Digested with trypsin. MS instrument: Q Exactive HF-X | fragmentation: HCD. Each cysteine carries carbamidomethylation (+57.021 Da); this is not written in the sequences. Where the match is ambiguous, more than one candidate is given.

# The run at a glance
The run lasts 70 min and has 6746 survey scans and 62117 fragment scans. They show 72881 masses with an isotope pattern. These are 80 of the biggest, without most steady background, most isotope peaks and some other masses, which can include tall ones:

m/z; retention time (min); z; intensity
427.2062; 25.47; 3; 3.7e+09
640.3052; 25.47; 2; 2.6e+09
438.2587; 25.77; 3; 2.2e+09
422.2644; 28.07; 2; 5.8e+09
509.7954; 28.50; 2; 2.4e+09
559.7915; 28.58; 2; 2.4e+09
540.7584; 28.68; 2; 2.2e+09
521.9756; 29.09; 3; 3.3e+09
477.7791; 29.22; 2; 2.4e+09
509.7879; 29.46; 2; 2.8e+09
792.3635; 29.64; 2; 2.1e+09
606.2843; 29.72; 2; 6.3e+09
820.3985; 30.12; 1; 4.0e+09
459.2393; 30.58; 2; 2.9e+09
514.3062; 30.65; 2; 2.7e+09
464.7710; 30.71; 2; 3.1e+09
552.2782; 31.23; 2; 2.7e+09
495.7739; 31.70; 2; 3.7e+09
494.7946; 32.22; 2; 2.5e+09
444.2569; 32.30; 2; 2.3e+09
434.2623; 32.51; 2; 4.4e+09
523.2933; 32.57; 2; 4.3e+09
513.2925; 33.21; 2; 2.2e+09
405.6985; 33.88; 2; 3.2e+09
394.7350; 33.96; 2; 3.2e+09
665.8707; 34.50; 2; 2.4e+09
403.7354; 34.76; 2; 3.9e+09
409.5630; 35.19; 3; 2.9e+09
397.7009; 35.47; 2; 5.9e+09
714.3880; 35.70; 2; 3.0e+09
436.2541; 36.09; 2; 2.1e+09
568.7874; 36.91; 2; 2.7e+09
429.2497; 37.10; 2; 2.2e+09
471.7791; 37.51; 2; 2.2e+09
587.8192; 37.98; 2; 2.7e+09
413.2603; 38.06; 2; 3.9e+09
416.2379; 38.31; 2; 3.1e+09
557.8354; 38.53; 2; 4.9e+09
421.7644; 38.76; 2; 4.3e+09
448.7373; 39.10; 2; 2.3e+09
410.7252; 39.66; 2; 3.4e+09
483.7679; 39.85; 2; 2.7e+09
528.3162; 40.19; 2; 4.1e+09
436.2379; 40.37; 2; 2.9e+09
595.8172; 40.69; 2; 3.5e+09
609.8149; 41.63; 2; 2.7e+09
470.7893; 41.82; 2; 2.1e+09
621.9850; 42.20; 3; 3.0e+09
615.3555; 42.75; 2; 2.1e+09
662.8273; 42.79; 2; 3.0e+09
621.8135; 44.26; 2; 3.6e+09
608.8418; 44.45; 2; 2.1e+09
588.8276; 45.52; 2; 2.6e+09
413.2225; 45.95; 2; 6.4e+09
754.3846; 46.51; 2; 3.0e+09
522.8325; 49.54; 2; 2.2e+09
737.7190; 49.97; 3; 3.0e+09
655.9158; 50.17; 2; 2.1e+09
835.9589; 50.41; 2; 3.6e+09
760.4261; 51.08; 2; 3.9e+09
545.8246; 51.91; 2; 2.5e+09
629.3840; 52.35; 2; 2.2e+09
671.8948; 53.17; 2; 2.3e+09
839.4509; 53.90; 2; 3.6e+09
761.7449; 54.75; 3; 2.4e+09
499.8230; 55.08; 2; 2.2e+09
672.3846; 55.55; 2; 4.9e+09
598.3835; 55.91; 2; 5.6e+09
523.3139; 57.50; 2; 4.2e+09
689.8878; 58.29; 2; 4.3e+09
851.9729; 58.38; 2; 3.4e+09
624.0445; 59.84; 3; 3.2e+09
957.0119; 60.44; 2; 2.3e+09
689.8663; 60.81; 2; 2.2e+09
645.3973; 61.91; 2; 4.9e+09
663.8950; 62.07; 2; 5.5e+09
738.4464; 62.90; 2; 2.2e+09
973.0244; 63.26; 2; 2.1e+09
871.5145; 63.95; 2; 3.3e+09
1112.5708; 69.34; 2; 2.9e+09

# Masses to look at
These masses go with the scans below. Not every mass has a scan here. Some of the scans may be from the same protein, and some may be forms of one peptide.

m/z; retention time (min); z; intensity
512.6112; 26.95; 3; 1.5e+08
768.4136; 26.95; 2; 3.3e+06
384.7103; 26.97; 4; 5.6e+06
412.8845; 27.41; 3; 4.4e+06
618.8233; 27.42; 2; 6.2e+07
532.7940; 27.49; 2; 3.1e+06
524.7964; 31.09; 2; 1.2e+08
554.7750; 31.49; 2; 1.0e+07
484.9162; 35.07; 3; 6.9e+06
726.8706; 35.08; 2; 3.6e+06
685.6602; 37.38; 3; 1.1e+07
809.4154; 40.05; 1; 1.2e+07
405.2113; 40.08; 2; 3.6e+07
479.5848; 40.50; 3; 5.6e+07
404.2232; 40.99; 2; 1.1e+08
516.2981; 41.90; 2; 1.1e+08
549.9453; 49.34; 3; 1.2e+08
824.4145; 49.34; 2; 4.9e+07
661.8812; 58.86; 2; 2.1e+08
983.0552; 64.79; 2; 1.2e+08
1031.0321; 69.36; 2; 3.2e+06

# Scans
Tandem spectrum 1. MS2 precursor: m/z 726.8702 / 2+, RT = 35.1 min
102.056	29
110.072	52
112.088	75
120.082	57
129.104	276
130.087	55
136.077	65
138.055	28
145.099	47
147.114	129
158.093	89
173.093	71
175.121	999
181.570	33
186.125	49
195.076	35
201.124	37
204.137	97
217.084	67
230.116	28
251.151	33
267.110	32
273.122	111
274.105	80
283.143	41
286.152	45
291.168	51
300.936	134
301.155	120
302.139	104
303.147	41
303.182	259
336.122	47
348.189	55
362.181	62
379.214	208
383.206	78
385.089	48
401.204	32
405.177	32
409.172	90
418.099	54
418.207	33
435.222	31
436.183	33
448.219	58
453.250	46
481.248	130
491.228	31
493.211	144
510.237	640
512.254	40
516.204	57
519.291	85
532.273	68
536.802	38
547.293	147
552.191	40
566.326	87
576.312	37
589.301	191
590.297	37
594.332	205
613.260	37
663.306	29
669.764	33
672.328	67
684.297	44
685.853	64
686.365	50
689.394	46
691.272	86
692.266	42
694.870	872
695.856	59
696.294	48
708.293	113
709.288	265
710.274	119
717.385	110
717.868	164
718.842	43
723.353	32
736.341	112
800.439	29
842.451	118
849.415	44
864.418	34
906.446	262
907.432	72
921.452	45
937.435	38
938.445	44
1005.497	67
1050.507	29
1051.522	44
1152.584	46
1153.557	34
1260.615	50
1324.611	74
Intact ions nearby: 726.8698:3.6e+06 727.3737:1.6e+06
Putative IDs:
  KGDFVGIM[+15.9949]GPSGSGK, probability 99%
From: ABC transporter ATP-binding protein (CKN69_11400, A0A2R8A104)
Interpreted peaks:
147.114 y1
204.137 y2
291.168 y3
348.189 y4
435.222 y5
532.273 y6
589.301 y7
736.341 y8
849.415 y9
906.446 y10
1005.497 y11
1152.584 y12
1324.611 y14
186.125 b2
301.155 b3
448.219 b4
547.293 b5
717.385 b7
864.418 b8
921.452 b9
129.104 y1-H2O
130.087 y1-NH3
286.152 y7-H2O++
283.143 b3-H2O
800.439 b8-CH4SO
694.870 parent-CH4SO++
717.868 parent-H2O++
120.082 Imm-F

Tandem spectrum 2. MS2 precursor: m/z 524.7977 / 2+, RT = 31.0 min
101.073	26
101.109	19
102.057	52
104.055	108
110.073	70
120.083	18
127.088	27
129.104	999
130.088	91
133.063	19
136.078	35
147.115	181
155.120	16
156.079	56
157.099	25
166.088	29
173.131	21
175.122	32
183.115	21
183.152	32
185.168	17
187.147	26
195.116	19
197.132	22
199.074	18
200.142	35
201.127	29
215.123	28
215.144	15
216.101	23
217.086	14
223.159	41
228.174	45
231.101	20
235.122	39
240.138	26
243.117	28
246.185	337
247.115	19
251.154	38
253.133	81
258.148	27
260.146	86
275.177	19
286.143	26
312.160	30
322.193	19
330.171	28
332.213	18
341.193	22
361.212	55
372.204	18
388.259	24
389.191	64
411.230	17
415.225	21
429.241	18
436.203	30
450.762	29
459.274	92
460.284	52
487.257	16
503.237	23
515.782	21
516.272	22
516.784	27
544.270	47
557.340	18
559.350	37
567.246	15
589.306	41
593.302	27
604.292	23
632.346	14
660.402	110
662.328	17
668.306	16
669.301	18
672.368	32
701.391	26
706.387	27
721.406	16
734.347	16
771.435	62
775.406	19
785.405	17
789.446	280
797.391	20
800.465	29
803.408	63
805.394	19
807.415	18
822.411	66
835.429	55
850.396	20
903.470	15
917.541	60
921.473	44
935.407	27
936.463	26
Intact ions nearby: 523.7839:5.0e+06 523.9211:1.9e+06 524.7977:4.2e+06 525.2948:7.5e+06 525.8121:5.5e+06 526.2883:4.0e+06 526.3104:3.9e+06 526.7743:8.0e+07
Putative IDs:
  MKETVVDVK, probability 99%
From: ABC transporter ATP-binding protein (CKN69_11400, A0A2R8A104)
Interpreted peaks:
147.115 y1
246.185 y2
361.212 y3
460.284 y4
559.350 y5
660.402 y6
789.446 y7
917.541 y8
459.274 y8++
260.146 b2
389.191 b3
589.306 b5
803.408 b7
129.104 y1-H2O
130.088 y1-NH3
228.174 y2-H2O
322.193 y6-NH3++
771.435 y7-H2O
450.762 y8-NH3++
243.117 b2-NH3
312.160 internal ETV-H2O
330.171 internal ETV
415.225 internal TVVD
429.241 internal ETVV
101.109 Imm-K
102.057 Imm-E
104.055 Imm-M

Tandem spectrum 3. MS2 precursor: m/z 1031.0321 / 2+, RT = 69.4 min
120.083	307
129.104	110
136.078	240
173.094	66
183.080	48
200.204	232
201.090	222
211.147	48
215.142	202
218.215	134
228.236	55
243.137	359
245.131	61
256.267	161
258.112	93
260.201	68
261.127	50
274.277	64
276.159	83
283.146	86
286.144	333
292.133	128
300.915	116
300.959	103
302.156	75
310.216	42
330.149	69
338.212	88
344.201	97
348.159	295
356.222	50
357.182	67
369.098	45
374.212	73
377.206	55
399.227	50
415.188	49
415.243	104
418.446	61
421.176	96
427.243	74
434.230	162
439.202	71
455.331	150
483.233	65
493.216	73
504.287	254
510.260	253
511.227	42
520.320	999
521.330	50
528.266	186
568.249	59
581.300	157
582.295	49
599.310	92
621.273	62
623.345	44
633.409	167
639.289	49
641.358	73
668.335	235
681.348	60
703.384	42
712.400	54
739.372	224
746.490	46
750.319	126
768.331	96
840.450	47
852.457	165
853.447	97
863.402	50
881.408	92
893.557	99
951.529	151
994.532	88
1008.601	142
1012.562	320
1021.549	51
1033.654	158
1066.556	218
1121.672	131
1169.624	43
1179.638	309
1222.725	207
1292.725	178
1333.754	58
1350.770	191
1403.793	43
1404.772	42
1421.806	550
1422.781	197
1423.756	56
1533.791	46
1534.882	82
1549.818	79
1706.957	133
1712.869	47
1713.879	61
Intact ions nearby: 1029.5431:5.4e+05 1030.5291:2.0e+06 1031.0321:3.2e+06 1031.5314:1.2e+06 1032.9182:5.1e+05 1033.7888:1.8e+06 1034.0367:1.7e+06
Putative IDs:
  EAFYQEILDVLASFGTKE with an M+1 precursor, probability 99%
From: ABC transporter ATP-binding protein (CKN69_11400, A0A2R8A104)
Interpreted peaks:
276.159 y2
377.206 y3
434.230 y4
581.300 y5
668.335 y6
739.372 y7
852.457 y8
951.529 y9
1066.556 y10
1179.638 y11
1292.725 y12
1549.818 y14
201.090 b2
348.159 b3
511.227 b4
639.289 b5
768.331 b6
881.408 b7
183.080 b2-H2O
330.149 b3-H2O
493.216 b4-H2O
621.273 b5-H2O
750.319 b6-H2O
863.402 b7-H2O
173.094 a2
483.233 a4
292.133 internal SFG
338.212 internal EIL-H2O
356.222 internal EIL
399.227 internal DVLA
421.176 internal YQE
439.202 internal FYQ
568.249 internal FYQE
120.083 Imm-F
136.078 Imm-Y

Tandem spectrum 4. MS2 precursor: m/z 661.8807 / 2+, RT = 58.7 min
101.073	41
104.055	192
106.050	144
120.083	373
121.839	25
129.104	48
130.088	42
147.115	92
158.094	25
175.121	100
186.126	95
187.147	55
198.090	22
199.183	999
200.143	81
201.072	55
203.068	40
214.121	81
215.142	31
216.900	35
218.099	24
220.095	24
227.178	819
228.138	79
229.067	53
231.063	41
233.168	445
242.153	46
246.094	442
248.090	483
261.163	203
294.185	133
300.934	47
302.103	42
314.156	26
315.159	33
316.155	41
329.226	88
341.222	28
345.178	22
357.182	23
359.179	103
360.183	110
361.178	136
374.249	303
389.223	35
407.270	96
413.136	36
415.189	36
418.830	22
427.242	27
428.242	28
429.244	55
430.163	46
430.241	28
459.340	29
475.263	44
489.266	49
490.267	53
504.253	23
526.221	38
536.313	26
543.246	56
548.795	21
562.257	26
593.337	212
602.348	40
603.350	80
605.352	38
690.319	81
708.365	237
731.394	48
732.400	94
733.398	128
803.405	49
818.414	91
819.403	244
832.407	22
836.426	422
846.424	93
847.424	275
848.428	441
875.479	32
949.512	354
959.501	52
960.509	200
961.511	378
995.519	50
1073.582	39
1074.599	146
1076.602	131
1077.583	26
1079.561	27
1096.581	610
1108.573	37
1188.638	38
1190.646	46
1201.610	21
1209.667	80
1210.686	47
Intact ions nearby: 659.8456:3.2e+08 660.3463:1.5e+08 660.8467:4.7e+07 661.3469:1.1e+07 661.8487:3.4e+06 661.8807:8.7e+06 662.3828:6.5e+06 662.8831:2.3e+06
Putative IDs:
  ILFIQDGEIFK, probability 99%
From: ABC transporter ATP-binding protein (CKN69_11400, A0A2R8A104)
Interpreted peaks:
147.115 y1
294.185 y2
407.270 y3
536.313 y4
593.337 y5
708.365 y6
836.426 y7
949.512 y8
475.263 y8++
1096.581 y9
548.795 y9++
1209.667 y10
227.178 b2
374.249 b3
129.104 y1-H2O
130.088 y1-NH3
818.414 y7-H2O
819.403 y7-NH3
1079.561 y9-NH3
199.183 a2
233.168 internal LF-CO
242.153 internal IQ
261.163 internal LF
302.103 internal DGE
357.182 internal IQD
389.223 internal FIQ
415.189 internal DGEI
430.163 internal QDGE
504.253 internal FIQD
101.073 Imm-Q
120.083 Imm-F

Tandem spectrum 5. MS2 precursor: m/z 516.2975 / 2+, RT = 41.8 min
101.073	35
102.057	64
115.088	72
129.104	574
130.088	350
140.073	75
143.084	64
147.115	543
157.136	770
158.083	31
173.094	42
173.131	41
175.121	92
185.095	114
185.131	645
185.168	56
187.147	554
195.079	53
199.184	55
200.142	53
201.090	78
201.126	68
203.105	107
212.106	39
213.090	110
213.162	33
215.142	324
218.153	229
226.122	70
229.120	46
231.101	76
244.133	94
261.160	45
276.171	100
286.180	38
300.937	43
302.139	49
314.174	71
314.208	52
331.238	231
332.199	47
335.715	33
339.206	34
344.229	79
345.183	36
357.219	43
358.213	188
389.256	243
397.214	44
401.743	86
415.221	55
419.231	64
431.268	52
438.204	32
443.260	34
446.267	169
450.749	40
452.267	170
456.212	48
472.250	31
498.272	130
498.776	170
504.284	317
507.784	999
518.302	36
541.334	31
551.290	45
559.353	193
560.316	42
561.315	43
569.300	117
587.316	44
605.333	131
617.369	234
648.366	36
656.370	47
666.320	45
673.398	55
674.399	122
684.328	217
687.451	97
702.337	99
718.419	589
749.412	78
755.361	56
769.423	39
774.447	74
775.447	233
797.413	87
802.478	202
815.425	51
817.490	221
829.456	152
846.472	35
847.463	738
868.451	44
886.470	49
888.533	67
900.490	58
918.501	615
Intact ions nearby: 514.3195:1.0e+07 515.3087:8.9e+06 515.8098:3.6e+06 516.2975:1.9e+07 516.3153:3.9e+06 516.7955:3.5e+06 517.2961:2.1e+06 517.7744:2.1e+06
Putative IDs:
  IAETLDITR, probability 99%
From: ABC transporter ATP-binding protein (CKN69_11400, A0A2R8A104)
Interpreted peaks:
175.121 y1
276.171 y2
389.256 y3
504.284 y4
617.369 y5
718.419 y6
847.463 y7
918.501 y8
185.131 b2
314.174 b3
415.221 b4
244.133 y4-NH3++
829.456 y7-H2O
900.490 y8-H2O
450.749 y8-H2O++
397.214 b4-H2O
157.136 a2
286.180 a3
507.784 parent-NH3++
173.094 internal AE-CO
187.147 internal TL-CO
201.090 internal AE
201.126 internal LD-CO
203.105 internal ET-CO
213.090 internal ET-H2O
215.142 internal TL
229.120 internal LD
231.101 internal ET
302.139 internal AET
102.057 Imm-E

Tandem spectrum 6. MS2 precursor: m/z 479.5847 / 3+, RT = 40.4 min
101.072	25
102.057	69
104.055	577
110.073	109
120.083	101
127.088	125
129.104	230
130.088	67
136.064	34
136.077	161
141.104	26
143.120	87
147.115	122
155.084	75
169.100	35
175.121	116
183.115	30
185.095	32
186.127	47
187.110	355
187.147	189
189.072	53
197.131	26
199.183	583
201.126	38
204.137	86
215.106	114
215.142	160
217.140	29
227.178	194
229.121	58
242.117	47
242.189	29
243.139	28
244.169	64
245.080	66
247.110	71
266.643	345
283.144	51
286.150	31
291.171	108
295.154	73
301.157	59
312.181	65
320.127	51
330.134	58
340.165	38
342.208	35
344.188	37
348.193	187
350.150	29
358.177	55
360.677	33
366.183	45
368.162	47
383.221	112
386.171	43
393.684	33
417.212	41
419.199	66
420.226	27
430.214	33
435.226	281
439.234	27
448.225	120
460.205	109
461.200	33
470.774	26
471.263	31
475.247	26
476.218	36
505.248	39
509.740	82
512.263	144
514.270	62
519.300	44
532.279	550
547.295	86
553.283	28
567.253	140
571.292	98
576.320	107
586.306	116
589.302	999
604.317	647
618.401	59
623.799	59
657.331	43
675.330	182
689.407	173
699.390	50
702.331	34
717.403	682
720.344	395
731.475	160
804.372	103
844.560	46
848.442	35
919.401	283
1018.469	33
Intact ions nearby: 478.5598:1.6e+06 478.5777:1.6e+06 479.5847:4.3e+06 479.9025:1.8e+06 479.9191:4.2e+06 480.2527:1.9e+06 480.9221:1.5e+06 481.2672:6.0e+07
Relative to scan 1, this peptide measures about 15.99 Da lighter. Recurring here: that scan's b7, y1, y2, y3, y4, y5, y6 and y7. Shifted by that mass: scan 1's b8 to 848.442, y8 to 720.344.
Putative IDs:
  KGDFVGIMGPSGSGK, probability 99%
From: ABC transporter ATP-binding protein (CKN69_11400, A0A2R8A104)
Interpreted peaks:
147.115 y1
204.137 y2
291.171 y3
348.193 y4
435.226 y5
532.279 y6
266.643 y6++
589.302 y7
295.154 y7++
720.344 y8
360.677 y8++
186.127 b2
301.157 b3
448.225 b4
547.295 b5
604.317 b6
717.403 b7
848.442 b8
129.104 y1-H2O
130.088 y1-NH3
187.110 y2-NH3
514.270 y6-H2O
571.292 y7-H2O
286.150 y7-H2O++
702.331 y8-H2O
169.100 b2-NH3
283.144 b3-H2O
430.214 b4-H2O
586.306 b6-H2O
699.390 b7-H2O
519.300 a5
576.320 a6
689.407 a7
127.088 internal GP-CO
155.084 internal GP
185.095 internal PS
189.072 internal MG
242.117 internal GPS
320.127 internal GDF
386.171 internal PSGSG
419.199 internal GDFV
104.055 Imm-M
120.083 Imm-F

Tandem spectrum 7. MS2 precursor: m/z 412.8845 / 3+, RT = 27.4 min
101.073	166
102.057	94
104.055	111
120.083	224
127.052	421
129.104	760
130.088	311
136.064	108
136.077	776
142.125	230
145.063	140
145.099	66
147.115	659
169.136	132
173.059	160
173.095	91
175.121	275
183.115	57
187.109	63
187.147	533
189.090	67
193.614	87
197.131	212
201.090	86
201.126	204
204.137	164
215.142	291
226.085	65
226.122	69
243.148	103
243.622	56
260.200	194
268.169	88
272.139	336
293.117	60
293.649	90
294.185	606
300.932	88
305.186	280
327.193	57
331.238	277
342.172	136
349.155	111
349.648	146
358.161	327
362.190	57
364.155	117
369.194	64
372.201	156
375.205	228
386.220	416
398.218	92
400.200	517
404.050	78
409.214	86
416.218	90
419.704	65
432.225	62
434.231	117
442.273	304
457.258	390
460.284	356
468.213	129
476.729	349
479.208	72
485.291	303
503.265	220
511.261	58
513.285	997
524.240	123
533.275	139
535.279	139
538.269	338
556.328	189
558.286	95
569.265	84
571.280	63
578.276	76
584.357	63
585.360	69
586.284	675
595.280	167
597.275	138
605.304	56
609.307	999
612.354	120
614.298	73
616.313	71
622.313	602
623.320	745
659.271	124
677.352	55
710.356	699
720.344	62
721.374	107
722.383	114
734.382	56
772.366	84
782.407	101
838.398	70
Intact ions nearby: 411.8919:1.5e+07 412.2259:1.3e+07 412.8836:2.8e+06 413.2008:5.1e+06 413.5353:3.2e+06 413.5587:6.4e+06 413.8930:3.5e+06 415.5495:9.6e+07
Putative IDs:
  KNENQYEALK, probability 99%
From: ABC transporter ATP-binding protein (CKN69_11400, A0A2R8A104)
Interpreted peaks:
147.115 y1
260.200 y2
331.238 y3
460.284 y4
243.148 b2
243.622 b4++
614.298 b5
129.104 y1-H2O
130.088 y1-NH3
442.273 y4-H2O
734.382 y6-NH3
226.122 b2-NH3
597.275 b5-NH3
101.073 Imm-Q
102.057 Imm-E
136.077 Imm-Y
Likely also present: RPGSMGPVAPNR/3 at m/z 413.56, with y1 175.121, y3 386.220, b4 398.218, y4 457.258, y5 556.328, b6 586.284, b8 782.407

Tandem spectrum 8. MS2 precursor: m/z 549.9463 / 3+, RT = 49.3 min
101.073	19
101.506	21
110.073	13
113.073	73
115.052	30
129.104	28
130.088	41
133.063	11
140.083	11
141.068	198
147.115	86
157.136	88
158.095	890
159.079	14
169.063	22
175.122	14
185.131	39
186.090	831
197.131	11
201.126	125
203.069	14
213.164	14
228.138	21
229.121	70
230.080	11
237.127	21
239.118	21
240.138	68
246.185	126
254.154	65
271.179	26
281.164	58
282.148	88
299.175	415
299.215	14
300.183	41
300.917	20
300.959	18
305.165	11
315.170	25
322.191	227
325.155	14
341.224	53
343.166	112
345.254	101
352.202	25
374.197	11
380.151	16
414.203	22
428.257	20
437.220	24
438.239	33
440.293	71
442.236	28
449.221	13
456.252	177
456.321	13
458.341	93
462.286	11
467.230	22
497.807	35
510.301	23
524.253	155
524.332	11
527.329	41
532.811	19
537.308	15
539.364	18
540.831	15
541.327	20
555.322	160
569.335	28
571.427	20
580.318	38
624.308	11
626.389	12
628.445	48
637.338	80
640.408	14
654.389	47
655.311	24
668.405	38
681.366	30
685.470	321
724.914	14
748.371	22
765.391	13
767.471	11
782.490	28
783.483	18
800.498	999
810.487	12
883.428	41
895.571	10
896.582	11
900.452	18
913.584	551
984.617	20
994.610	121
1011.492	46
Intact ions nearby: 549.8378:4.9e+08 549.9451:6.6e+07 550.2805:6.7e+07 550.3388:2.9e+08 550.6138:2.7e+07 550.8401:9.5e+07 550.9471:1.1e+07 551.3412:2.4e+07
Putative IDs:
  DITHLTSDQLSDFR, probability 99%
From: ABC transporter ATP-binding protein (CKN69_11400, A0A2R8A104)
Interpreted peaks:
175.122 y1
322.191 y2
437.220 y3
524.253 y4
637.338 y5
765.391 y6
229.121 b2
467.230 b4
580.318 b5
681.366 b6
883.428 b8
1011.492 b9
158.095 y1-NH3
305.165 y2-NH3
748.371 y6-NH3
374.197 y6-H2O++
449.221 b4-H2O
655.311 b12-NH3++
201.126 a2
352.202 internal ITH
101.073 Imm-Q
110.073 Imm-H
Likely also present: NAIDGGILVVK/2 at m/z 549.84, with y1 147.115, b2 186.090, y2 246.185, b3 299.175, y3 345.254, b4 414.203, y4 458.341, y5 571.427, y6 628.445, y7 685.470, y8 800.498, y9 913.584, y10 984.617

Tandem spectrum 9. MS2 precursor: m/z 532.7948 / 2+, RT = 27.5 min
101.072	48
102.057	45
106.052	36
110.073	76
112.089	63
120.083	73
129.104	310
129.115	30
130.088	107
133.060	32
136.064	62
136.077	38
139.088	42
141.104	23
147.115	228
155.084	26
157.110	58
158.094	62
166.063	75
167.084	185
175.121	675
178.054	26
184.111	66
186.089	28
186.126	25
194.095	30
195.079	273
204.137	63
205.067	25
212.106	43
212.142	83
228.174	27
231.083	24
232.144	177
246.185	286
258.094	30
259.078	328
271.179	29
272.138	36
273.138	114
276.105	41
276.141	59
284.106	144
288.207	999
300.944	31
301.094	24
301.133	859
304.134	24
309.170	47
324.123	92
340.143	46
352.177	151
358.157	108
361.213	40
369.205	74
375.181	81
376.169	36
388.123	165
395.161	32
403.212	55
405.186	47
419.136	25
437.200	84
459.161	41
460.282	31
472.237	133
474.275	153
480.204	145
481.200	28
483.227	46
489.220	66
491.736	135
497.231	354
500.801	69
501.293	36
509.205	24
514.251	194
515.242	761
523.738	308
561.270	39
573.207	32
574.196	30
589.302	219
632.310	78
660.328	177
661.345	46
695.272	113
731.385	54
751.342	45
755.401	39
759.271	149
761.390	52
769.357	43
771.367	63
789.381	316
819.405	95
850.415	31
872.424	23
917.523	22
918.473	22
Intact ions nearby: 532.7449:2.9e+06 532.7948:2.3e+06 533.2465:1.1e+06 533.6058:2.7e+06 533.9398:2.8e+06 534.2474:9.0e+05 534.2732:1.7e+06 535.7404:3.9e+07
Against scan 2, this peptide measures about 15.99 Da heavier. Shared peaks include scan 2's y1, y2, y3 and y4. Moved by the same mass: that scan's b2 to 276.141, b3 to 405.186, b7 to 819.405.
Putative IDs:
  M[+15.9949]KETVVDVK, probability 90%
From: ABC transporter ATP-binding protein (CKN69_11400, A0A2R8A104)
Interpreted peaks:
147.115 y1
246.185 y2
361.213 y3
460.282 y4
276.141 b2
405.186 b3
819.405 b7
918.473 b8
129.104 y1-H2O
130.088 y1-NH3
228.174 y2-H2O
212.142 b2-CH4SO
755.401 b7-CH4SO
102.057 Imm-E

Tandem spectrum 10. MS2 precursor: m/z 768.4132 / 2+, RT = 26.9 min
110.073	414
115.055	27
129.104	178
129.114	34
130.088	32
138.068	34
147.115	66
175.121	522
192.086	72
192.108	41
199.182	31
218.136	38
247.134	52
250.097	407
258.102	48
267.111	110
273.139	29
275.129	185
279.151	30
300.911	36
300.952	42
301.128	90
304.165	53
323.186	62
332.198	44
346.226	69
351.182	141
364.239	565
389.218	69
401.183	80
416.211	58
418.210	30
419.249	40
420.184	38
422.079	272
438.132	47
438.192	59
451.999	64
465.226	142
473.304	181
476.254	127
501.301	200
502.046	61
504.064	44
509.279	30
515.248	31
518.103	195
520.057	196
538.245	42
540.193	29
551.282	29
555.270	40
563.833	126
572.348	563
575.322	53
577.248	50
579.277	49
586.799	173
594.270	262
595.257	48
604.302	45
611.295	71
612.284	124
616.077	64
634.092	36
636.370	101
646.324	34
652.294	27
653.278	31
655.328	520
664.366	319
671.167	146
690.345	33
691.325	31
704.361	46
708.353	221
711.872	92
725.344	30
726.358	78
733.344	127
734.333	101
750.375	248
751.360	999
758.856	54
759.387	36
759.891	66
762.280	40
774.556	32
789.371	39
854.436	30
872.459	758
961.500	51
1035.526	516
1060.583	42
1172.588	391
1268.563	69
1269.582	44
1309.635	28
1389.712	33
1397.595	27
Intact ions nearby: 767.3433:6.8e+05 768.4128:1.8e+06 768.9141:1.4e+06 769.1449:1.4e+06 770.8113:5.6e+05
Putative IDs:
  ILHHYPAEVSGGQK, probability 99%
From: ABC transporter ATP-binding protein (CKN69_11400, A0A2R8A104)
Interpreted peaks:
147.115 y1
332.198 y3
389.218 y4
476.254 y5
575.322 y6
704.361 y7
872.459 y9
1035.526 y10
1172.588 y11
586.799 y11++
655.328 y12++
711.872 y13++
364.239 b3
501.301 b4
664.366 b5
961.500 b8
1060.583 b9
1389.712 b13
129.104 y1-H2O
130.088 y1-NH3
646.324 y12-H2O++
346.226 b3-H2O
199.182 a2
473.304 a4
636.370 a5
438.192 internal HHY
551.282 internal LHHY
110.073 Imm-H

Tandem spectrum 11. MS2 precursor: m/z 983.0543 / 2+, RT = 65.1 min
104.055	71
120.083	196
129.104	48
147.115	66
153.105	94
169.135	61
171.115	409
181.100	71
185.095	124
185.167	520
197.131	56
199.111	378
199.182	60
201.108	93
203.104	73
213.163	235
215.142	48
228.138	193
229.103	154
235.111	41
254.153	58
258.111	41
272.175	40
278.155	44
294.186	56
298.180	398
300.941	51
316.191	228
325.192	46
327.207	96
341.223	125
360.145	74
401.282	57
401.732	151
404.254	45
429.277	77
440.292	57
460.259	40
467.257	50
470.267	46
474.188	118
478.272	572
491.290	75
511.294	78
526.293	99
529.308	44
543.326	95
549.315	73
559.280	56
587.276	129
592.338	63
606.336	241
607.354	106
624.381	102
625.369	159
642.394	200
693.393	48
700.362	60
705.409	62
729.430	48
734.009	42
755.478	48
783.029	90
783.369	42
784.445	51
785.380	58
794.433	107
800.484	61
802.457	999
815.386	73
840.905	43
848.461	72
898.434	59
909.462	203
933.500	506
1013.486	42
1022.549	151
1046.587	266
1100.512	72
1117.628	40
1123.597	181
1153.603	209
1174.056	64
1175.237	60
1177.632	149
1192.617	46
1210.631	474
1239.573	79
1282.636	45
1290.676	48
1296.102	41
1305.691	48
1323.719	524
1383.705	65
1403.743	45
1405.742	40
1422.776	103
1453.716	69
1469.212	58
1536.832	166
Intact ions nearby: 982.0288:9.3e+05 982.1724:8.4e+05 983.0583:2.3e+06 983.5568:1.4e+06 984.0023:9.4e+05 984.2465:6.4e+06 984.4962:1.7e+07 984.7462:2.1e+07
Putative IDs:
  TTLLNVLSTLDTTTSGSIK, probability 99%
From: ABC transporter ATP-binding protein (CKN69_11400, A0A2R8A104)
Interpreted peaks:
147.115 y1
404.254 y4
491.290 y5
592.338 y6
693.393 y7
794.433 y8
909.462 y9
1022.549 y10
1123.597 y11
1210.631 y12
1323.719 y13
1422.776 y14
1536.832 y15
203.104 b2
316.191 b3
429.277 b4
543.326 b5
642.394 b6
755.478 b7
129.104 y1-H2O
1192.617 y12-H2O
185.095 b2-H2O
298.180 b3-H2O
526.293 b5-NH3
624.381 b6-H2O
625.369 b6-NH3
401.282 a4
327.207 internal LNV
341.223 internal LLN
440.292 internal LLNV

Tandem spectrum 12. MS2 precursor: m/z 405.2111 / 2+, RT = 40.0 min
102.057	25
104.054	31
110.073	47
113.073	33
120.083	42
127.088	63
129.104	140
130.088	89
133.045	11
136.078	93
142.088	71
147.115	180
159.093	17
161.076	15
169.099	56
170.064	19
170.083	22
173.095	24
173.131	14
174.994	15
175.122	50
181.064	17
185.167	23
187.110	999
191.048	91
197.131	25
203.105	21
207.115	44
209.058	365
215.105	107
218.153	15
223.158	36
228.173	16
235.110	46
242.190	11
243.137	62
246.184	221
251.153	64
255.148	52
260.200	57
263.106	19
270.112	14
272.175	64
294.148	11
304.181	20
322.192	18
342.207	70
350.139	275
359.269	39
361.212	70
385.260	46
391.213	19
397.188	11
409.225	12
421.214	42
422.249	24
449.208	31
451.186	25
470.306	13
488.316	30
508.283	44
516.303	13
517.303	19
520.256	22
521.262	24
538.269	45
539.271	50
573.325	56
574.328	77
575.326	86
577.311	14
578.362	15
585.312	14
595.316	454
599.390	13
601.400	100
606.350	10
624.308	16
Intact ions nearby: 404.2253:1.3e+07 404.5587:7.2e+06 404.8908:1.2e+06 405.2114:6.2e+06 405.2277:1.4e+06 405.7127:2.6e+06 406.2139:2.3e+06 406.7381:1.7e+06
Putative IDs:
  DVSFDVK, probability 99%
From: ABC transporter ATP-binding protein (CKN69_11400, A0A2R8A104)
Interpreted peaks:
147.115 y1
246.184 y2
361.212 y3
508.283 y4
595.316 y5
215.105 b2
449.208 b4
129.104 y1-H2O
130.088 y1-NH3
228.173 y2-H2O
577.311 y5-H2O
187.110 a2
421.214 a4
207.115 internal SF-CO
235.110 internal SF
263.106 internal FD
350.139 internal SFD
120.083 Imm-F
Likely also present: HLASEVGMLPR/3 at m/z 403.89, with y1 175.122, b2 251.153, y2 272.175, b3 322.192, y3 385.260, b4 409.225, y4 516.303, b5 538.269, y5 573.325

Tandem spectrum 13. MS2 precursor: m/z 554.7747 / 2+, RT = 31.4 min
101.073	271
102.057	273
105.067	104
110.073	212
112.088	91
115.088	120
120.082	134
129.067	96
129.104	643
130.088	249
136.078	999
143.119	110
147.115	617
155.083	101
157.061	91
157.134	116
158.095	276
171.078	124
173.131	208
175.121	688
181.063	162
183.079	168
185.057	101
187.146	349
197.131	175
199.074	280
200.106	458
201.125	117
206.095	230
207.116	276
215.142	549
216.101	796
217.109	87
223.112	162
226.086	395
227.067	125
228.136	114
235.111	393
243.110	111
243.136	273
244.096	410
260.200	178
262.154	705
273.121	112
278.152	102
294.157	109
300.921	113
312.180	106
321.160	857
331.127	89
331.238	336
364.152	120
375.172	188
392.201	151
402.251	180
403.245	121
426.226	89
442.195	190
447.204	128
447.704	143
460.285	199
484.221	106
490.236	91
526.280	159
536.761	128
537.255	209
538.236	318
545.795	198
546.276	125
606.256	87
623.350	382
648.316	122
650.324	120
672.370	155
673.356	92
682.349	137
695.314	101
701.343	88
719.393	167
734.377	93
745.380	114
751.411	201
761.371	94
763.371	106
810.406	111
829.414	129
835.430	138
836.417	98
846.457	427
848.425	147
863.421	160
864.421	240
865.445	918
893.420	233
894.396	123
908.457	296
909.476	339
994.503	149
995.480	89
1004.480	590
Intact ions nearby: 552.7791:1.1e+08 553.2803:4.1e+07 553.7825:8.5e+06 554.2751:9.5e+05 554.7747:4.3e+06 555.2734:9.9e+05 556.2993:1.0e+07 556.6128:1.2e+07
Compared with scan 7, the neutral mass is about 128.10 Da lighter. Shared peaks include scan 7's y1, y2, y3 and y4.
Putative IDs:
  NENQYEALK, probability 99%
From: ABC transporter ATP-binding protein (CKN69_11400, A0A2R8A104)
Interpreted peaks:
147.115 y1
260.200 y2
331.238 y3
460.285 y4
623.350 y5
312.180 y5++
751.411 y6
865.445 y7
994.503 y8
244.096 b2
129.104 y1-H2O
130.088 y1-NH3
734.377 y6-NH3
848.425 y7-NH3
226.086 b2-H2O
227.067 b2-NH3
216.101 a2
101.073 Imm-Q
102.057 Imm-E
136.078 Imm-Y

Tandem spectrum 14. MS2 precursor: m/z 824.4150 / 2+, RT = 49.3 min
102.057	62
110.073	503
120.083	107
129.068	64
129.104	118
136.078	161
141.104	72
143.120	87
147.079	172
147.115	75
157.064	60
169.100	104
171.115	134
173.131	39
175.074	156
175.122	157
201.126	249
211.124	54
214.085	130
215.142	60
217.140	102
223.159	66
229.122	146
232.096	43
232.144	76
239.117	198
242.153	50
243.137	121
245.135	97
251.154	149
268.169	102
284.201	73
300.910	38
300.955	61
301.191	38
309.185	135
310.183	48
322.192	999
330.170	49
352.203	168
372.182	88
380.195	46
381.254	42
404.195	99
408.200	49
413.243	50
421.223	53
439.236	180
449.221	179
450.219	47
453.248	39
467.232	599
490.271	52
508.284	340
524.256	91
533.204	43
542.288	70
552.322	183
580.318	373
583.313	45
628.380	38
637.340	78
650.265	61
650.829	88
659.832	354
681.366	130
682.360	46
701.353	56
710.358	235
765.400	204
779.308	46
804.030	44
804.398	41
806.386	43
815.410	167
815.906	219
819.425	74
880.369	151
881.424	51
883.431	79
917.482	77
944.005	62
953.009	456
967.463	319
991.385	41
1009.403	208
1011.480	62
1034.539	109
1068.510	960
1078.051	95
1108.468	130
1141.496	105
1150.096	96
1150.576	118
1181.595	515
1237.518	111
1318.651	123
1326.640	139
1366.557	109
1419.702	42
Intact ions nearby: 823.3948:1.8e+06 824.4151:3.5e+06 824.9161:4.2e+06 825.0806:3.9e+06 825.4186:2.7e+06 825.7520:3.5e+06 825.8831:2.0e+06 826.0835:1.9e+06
Same neutral mass as scan 8, in a different charge state and at about the same time. Shared peaks include that scan's b6, b8, b9, y1, y2, y4, y5 and y6.
Putative IDs:
  DITHLTSDQLSDFR, probability 99%
From: ABC transporter ATP-binding protein (CKN69_11400, A0A2R8A104)
Interpreted peaks:
175.122 y1
322.192 y2
524.256 y4
637.340 y5
765.400 y6
967.463 y8
1068.510 y9
1181.595 y10
1318.651 y11
659.832 y11++
1419.702 y12
710.358 y12++
229.122 b2
330.170 b3
467.232 b4
580.318 b5
681.366 b6
883.431 b8
1011.480 b9
1326.640 b12
650.829 y11-H2O++
701.353 y12-H2O++
449.221 b4-H2O
201.126 a2
439.236 a4
552.322 a5
815.410 parent-H2O++
815.906 parent-NH3++
211.124 internal TH-CO
215.142 internal IT
223.159 internal HL-CO
239.117 internal TH
242.153 internal QL
251.154 internal HL
352.203 internal ITH
110.073 Imm-H
120.083 Imm-F

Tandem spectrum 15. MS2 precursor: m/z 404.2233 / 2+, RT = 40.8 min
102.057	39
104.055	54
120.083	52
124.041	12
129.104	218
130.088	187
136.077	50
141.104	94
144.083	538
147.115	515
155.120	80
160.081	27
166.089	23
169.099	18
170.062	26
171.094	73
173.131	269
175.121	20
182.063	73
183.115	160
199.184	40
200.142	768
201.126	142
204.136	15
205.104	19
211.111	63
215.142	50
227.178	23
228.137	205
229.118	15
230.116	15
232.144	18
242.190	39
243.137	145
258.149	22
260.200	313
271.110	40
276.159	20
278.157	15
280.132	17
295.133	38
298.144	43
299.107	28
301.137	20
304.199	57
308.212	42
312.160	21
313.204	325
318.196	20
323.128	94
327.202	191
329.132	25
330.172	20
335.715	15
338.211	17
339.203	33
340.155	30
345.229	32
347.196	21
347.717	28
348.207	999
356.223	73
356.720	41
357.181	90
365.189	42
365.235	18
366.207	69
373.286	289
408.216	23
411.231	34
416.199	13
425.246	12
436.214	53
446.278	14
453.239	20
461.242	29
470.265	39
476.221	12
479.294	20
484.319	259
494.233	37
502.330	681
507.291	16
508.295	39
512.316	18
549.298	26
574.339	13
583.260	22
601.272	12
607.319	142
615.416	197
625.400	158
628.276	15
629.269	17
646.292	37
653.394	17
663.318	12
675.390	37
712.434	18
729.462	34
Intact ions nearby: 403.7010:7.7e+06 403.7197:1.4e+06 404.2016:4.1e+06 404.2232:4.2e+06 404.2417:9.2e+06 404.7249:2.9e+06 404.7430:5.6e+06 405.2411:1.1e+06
Putative IDs:
  SLLESMK, probability 80%
From: ABC transporter ATP-binding protein (CKN69_11400, A0A2R8A104), if the peptide is right
Interpreted peaks:
147.115 y1
278.157 y2
365.189 y3
494.233 y4
607.319 y5
201.126 b2
129.104 y1-H2O
130.088 y1-NH3
476.221 y4-H2O
183.115 b2-H2O
425.246 b4-H2O
173.131 a2
102.057 Imm-E
104.055 Imm-M

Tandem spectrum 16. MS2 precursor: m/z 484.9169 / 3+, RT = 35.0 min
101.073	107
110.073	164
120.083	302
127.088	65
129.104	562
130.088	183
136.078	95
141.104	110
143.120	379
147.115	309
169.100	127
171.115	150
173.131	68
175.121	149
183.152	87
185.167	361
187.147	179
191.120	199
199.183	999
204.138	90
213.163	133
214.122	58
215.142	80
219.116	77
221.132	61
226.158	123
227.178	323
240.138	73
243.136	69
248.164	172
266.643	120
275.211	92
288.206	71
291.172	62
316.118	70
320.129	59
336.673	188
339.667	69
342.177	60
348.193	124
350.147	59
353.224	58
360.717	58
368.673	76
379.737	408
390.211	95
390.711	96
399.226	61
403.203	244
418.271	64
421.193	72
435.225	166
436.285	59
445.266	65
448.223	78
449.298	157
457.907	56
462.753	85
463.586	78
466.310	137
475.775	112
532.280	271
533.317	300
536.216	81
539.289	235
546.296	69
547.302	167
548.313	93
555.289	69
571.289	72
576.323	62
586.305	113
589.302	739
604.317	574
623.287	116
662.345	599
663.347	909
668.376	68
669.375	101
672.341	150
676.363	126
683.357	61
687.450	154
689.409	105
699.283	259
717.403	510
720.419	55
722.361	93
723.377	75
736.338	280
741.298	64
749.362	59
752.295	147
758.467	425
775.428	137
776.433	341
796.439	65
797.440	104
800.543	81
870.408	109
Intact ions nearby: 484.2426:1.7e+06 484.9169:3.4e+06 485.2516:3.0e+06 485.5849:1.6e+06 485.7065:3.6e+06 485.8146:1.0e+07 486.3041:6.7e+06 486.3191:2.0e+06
Same neutral mass as scan 1, in a different charge state and at about the same time. The peaks in common include that scan's y1, y2, y3, y4, y5, y6, y7 and y8.
Putative IDs:
  KGDFVGIM[+15.9949]GPSGSGK, probability 99%
From: ABC transporter ATP-binding protein (CKN69_11400, A0A2R8A104)
Interpreted peaks:
147.115 y1
204.138 y2
291.172 y3
348.193 y4
435.225 y5
532.280 y6
266.643 y6++
589.302 y7
736.338 y8
368.673 y8++
448.223 b4
604.317 b6
717.403 b7
129.104 y1-H2O
130.088 y1-NH3
571.289 y7-H2O
672.341 y8-CH4SO
336.673 y8-CH4SO++
169.100 b2-NH3
586.305 b6-H2O
576.323 a6
689.409 a7
463.586 parent-CH4SO+++
320.129 internal GDF
120.083 Imm-F

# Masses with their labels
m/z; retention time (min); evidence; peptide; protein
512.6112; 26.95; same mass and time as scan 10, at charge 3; ILHHYPAEVSGGQK; ABC transporter ATP-binding protein (A0A2R8A104)
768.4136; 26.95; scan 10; ILHHYPAEVSGGQK; ABC transporter ATP-binding protein (A0A2R8A104)
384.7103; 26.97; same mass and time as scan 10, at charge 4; ILHHYPAEVSGGQK; ABC transporter ATP-binding protein (A0A2R8A104)
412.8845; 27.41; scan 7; KNENQYEALK; ABC transporter ATP-binding protein (A0A2R8A104)
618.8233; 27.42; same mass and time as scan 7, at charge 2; KNENQYEALK; ABC transporter ATP-binding protein (A0A2R8A104)
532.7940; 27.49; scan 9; M[+15.9949]KETVVDVK; ABC transporter ATP-binding protein (A0A2R8A104)
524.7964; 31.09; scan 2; MKETVVDVK; ABC transporter ATP-binding protein (A0A2R8A104)
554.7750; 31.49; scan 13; NENQYEALK; ABC transporter ATP-binding protein (A0A2R8A104)
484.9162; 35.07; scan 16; KGDFVGIM[+15.9949]GPSGSGK; ABC transporter ATP-binding protein (A0A2R8A104)
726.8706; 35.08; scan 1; KGDFVGIM[+15.9949]GPSGSGK; ABC transporter ATP-binding protein (A0A2R8A104)
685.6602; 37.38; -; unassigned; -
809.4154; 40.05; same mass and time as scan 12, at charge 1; DVSFDVK; ABC transporter ATP-binding protein (A0A2R8A104)
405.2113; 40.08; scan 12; DVSFDVK; ABC transporter ATP-binding protein (A0A2R8A104)
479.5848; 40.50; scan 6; KGDFVGIMGPSGSGK; ABC transporter ATP-binding protein (A0A2R8A104)
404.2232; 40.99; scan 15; SLLESMK (uncertain); ABC transporter ATP-binding protein (A0A2R8A104), if the peptide is right
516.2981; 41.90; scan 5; IAETLDITR; ABC transporter ATP-binding protein (A0A2R8A104)
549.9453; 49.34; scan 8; DITHLTSDQLSDFR; ABC transporter ATP-binding protein (A0A2R8A104)
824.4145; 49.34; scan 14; DITHLTSDQLSDFR; ABC transporter ATP-binding protein (A0A2R8A104)
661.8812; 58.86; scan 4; ILFIQDGEIFK; ABC transporter ATP-binding protein (A0A2R8A104)
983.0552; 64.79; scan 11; TTLLNVLSTLDTTTSGSIK; ABC transporter ATP-binding protein (A0A2R8A104)
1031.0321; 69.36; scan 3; EAFYQEILDVLASFGTKE with an M+1 precursor; ABC transporter ATP-binding protein (A0A2R8A104)

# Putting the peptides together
- Scans 1, 2, 3, 4, 5, 6, 7, 8, 9, 10, 11, 12, 13, 14 and 16: 11 peptides of ABC transporter ATP-binding protein (CKN69_11400, A0A2R8A104). These scans cover residues 1-9, 18-68, 73-86, 130-152, 216-226 and 235-252 of its 252 residues. Scan 15 may belong here too.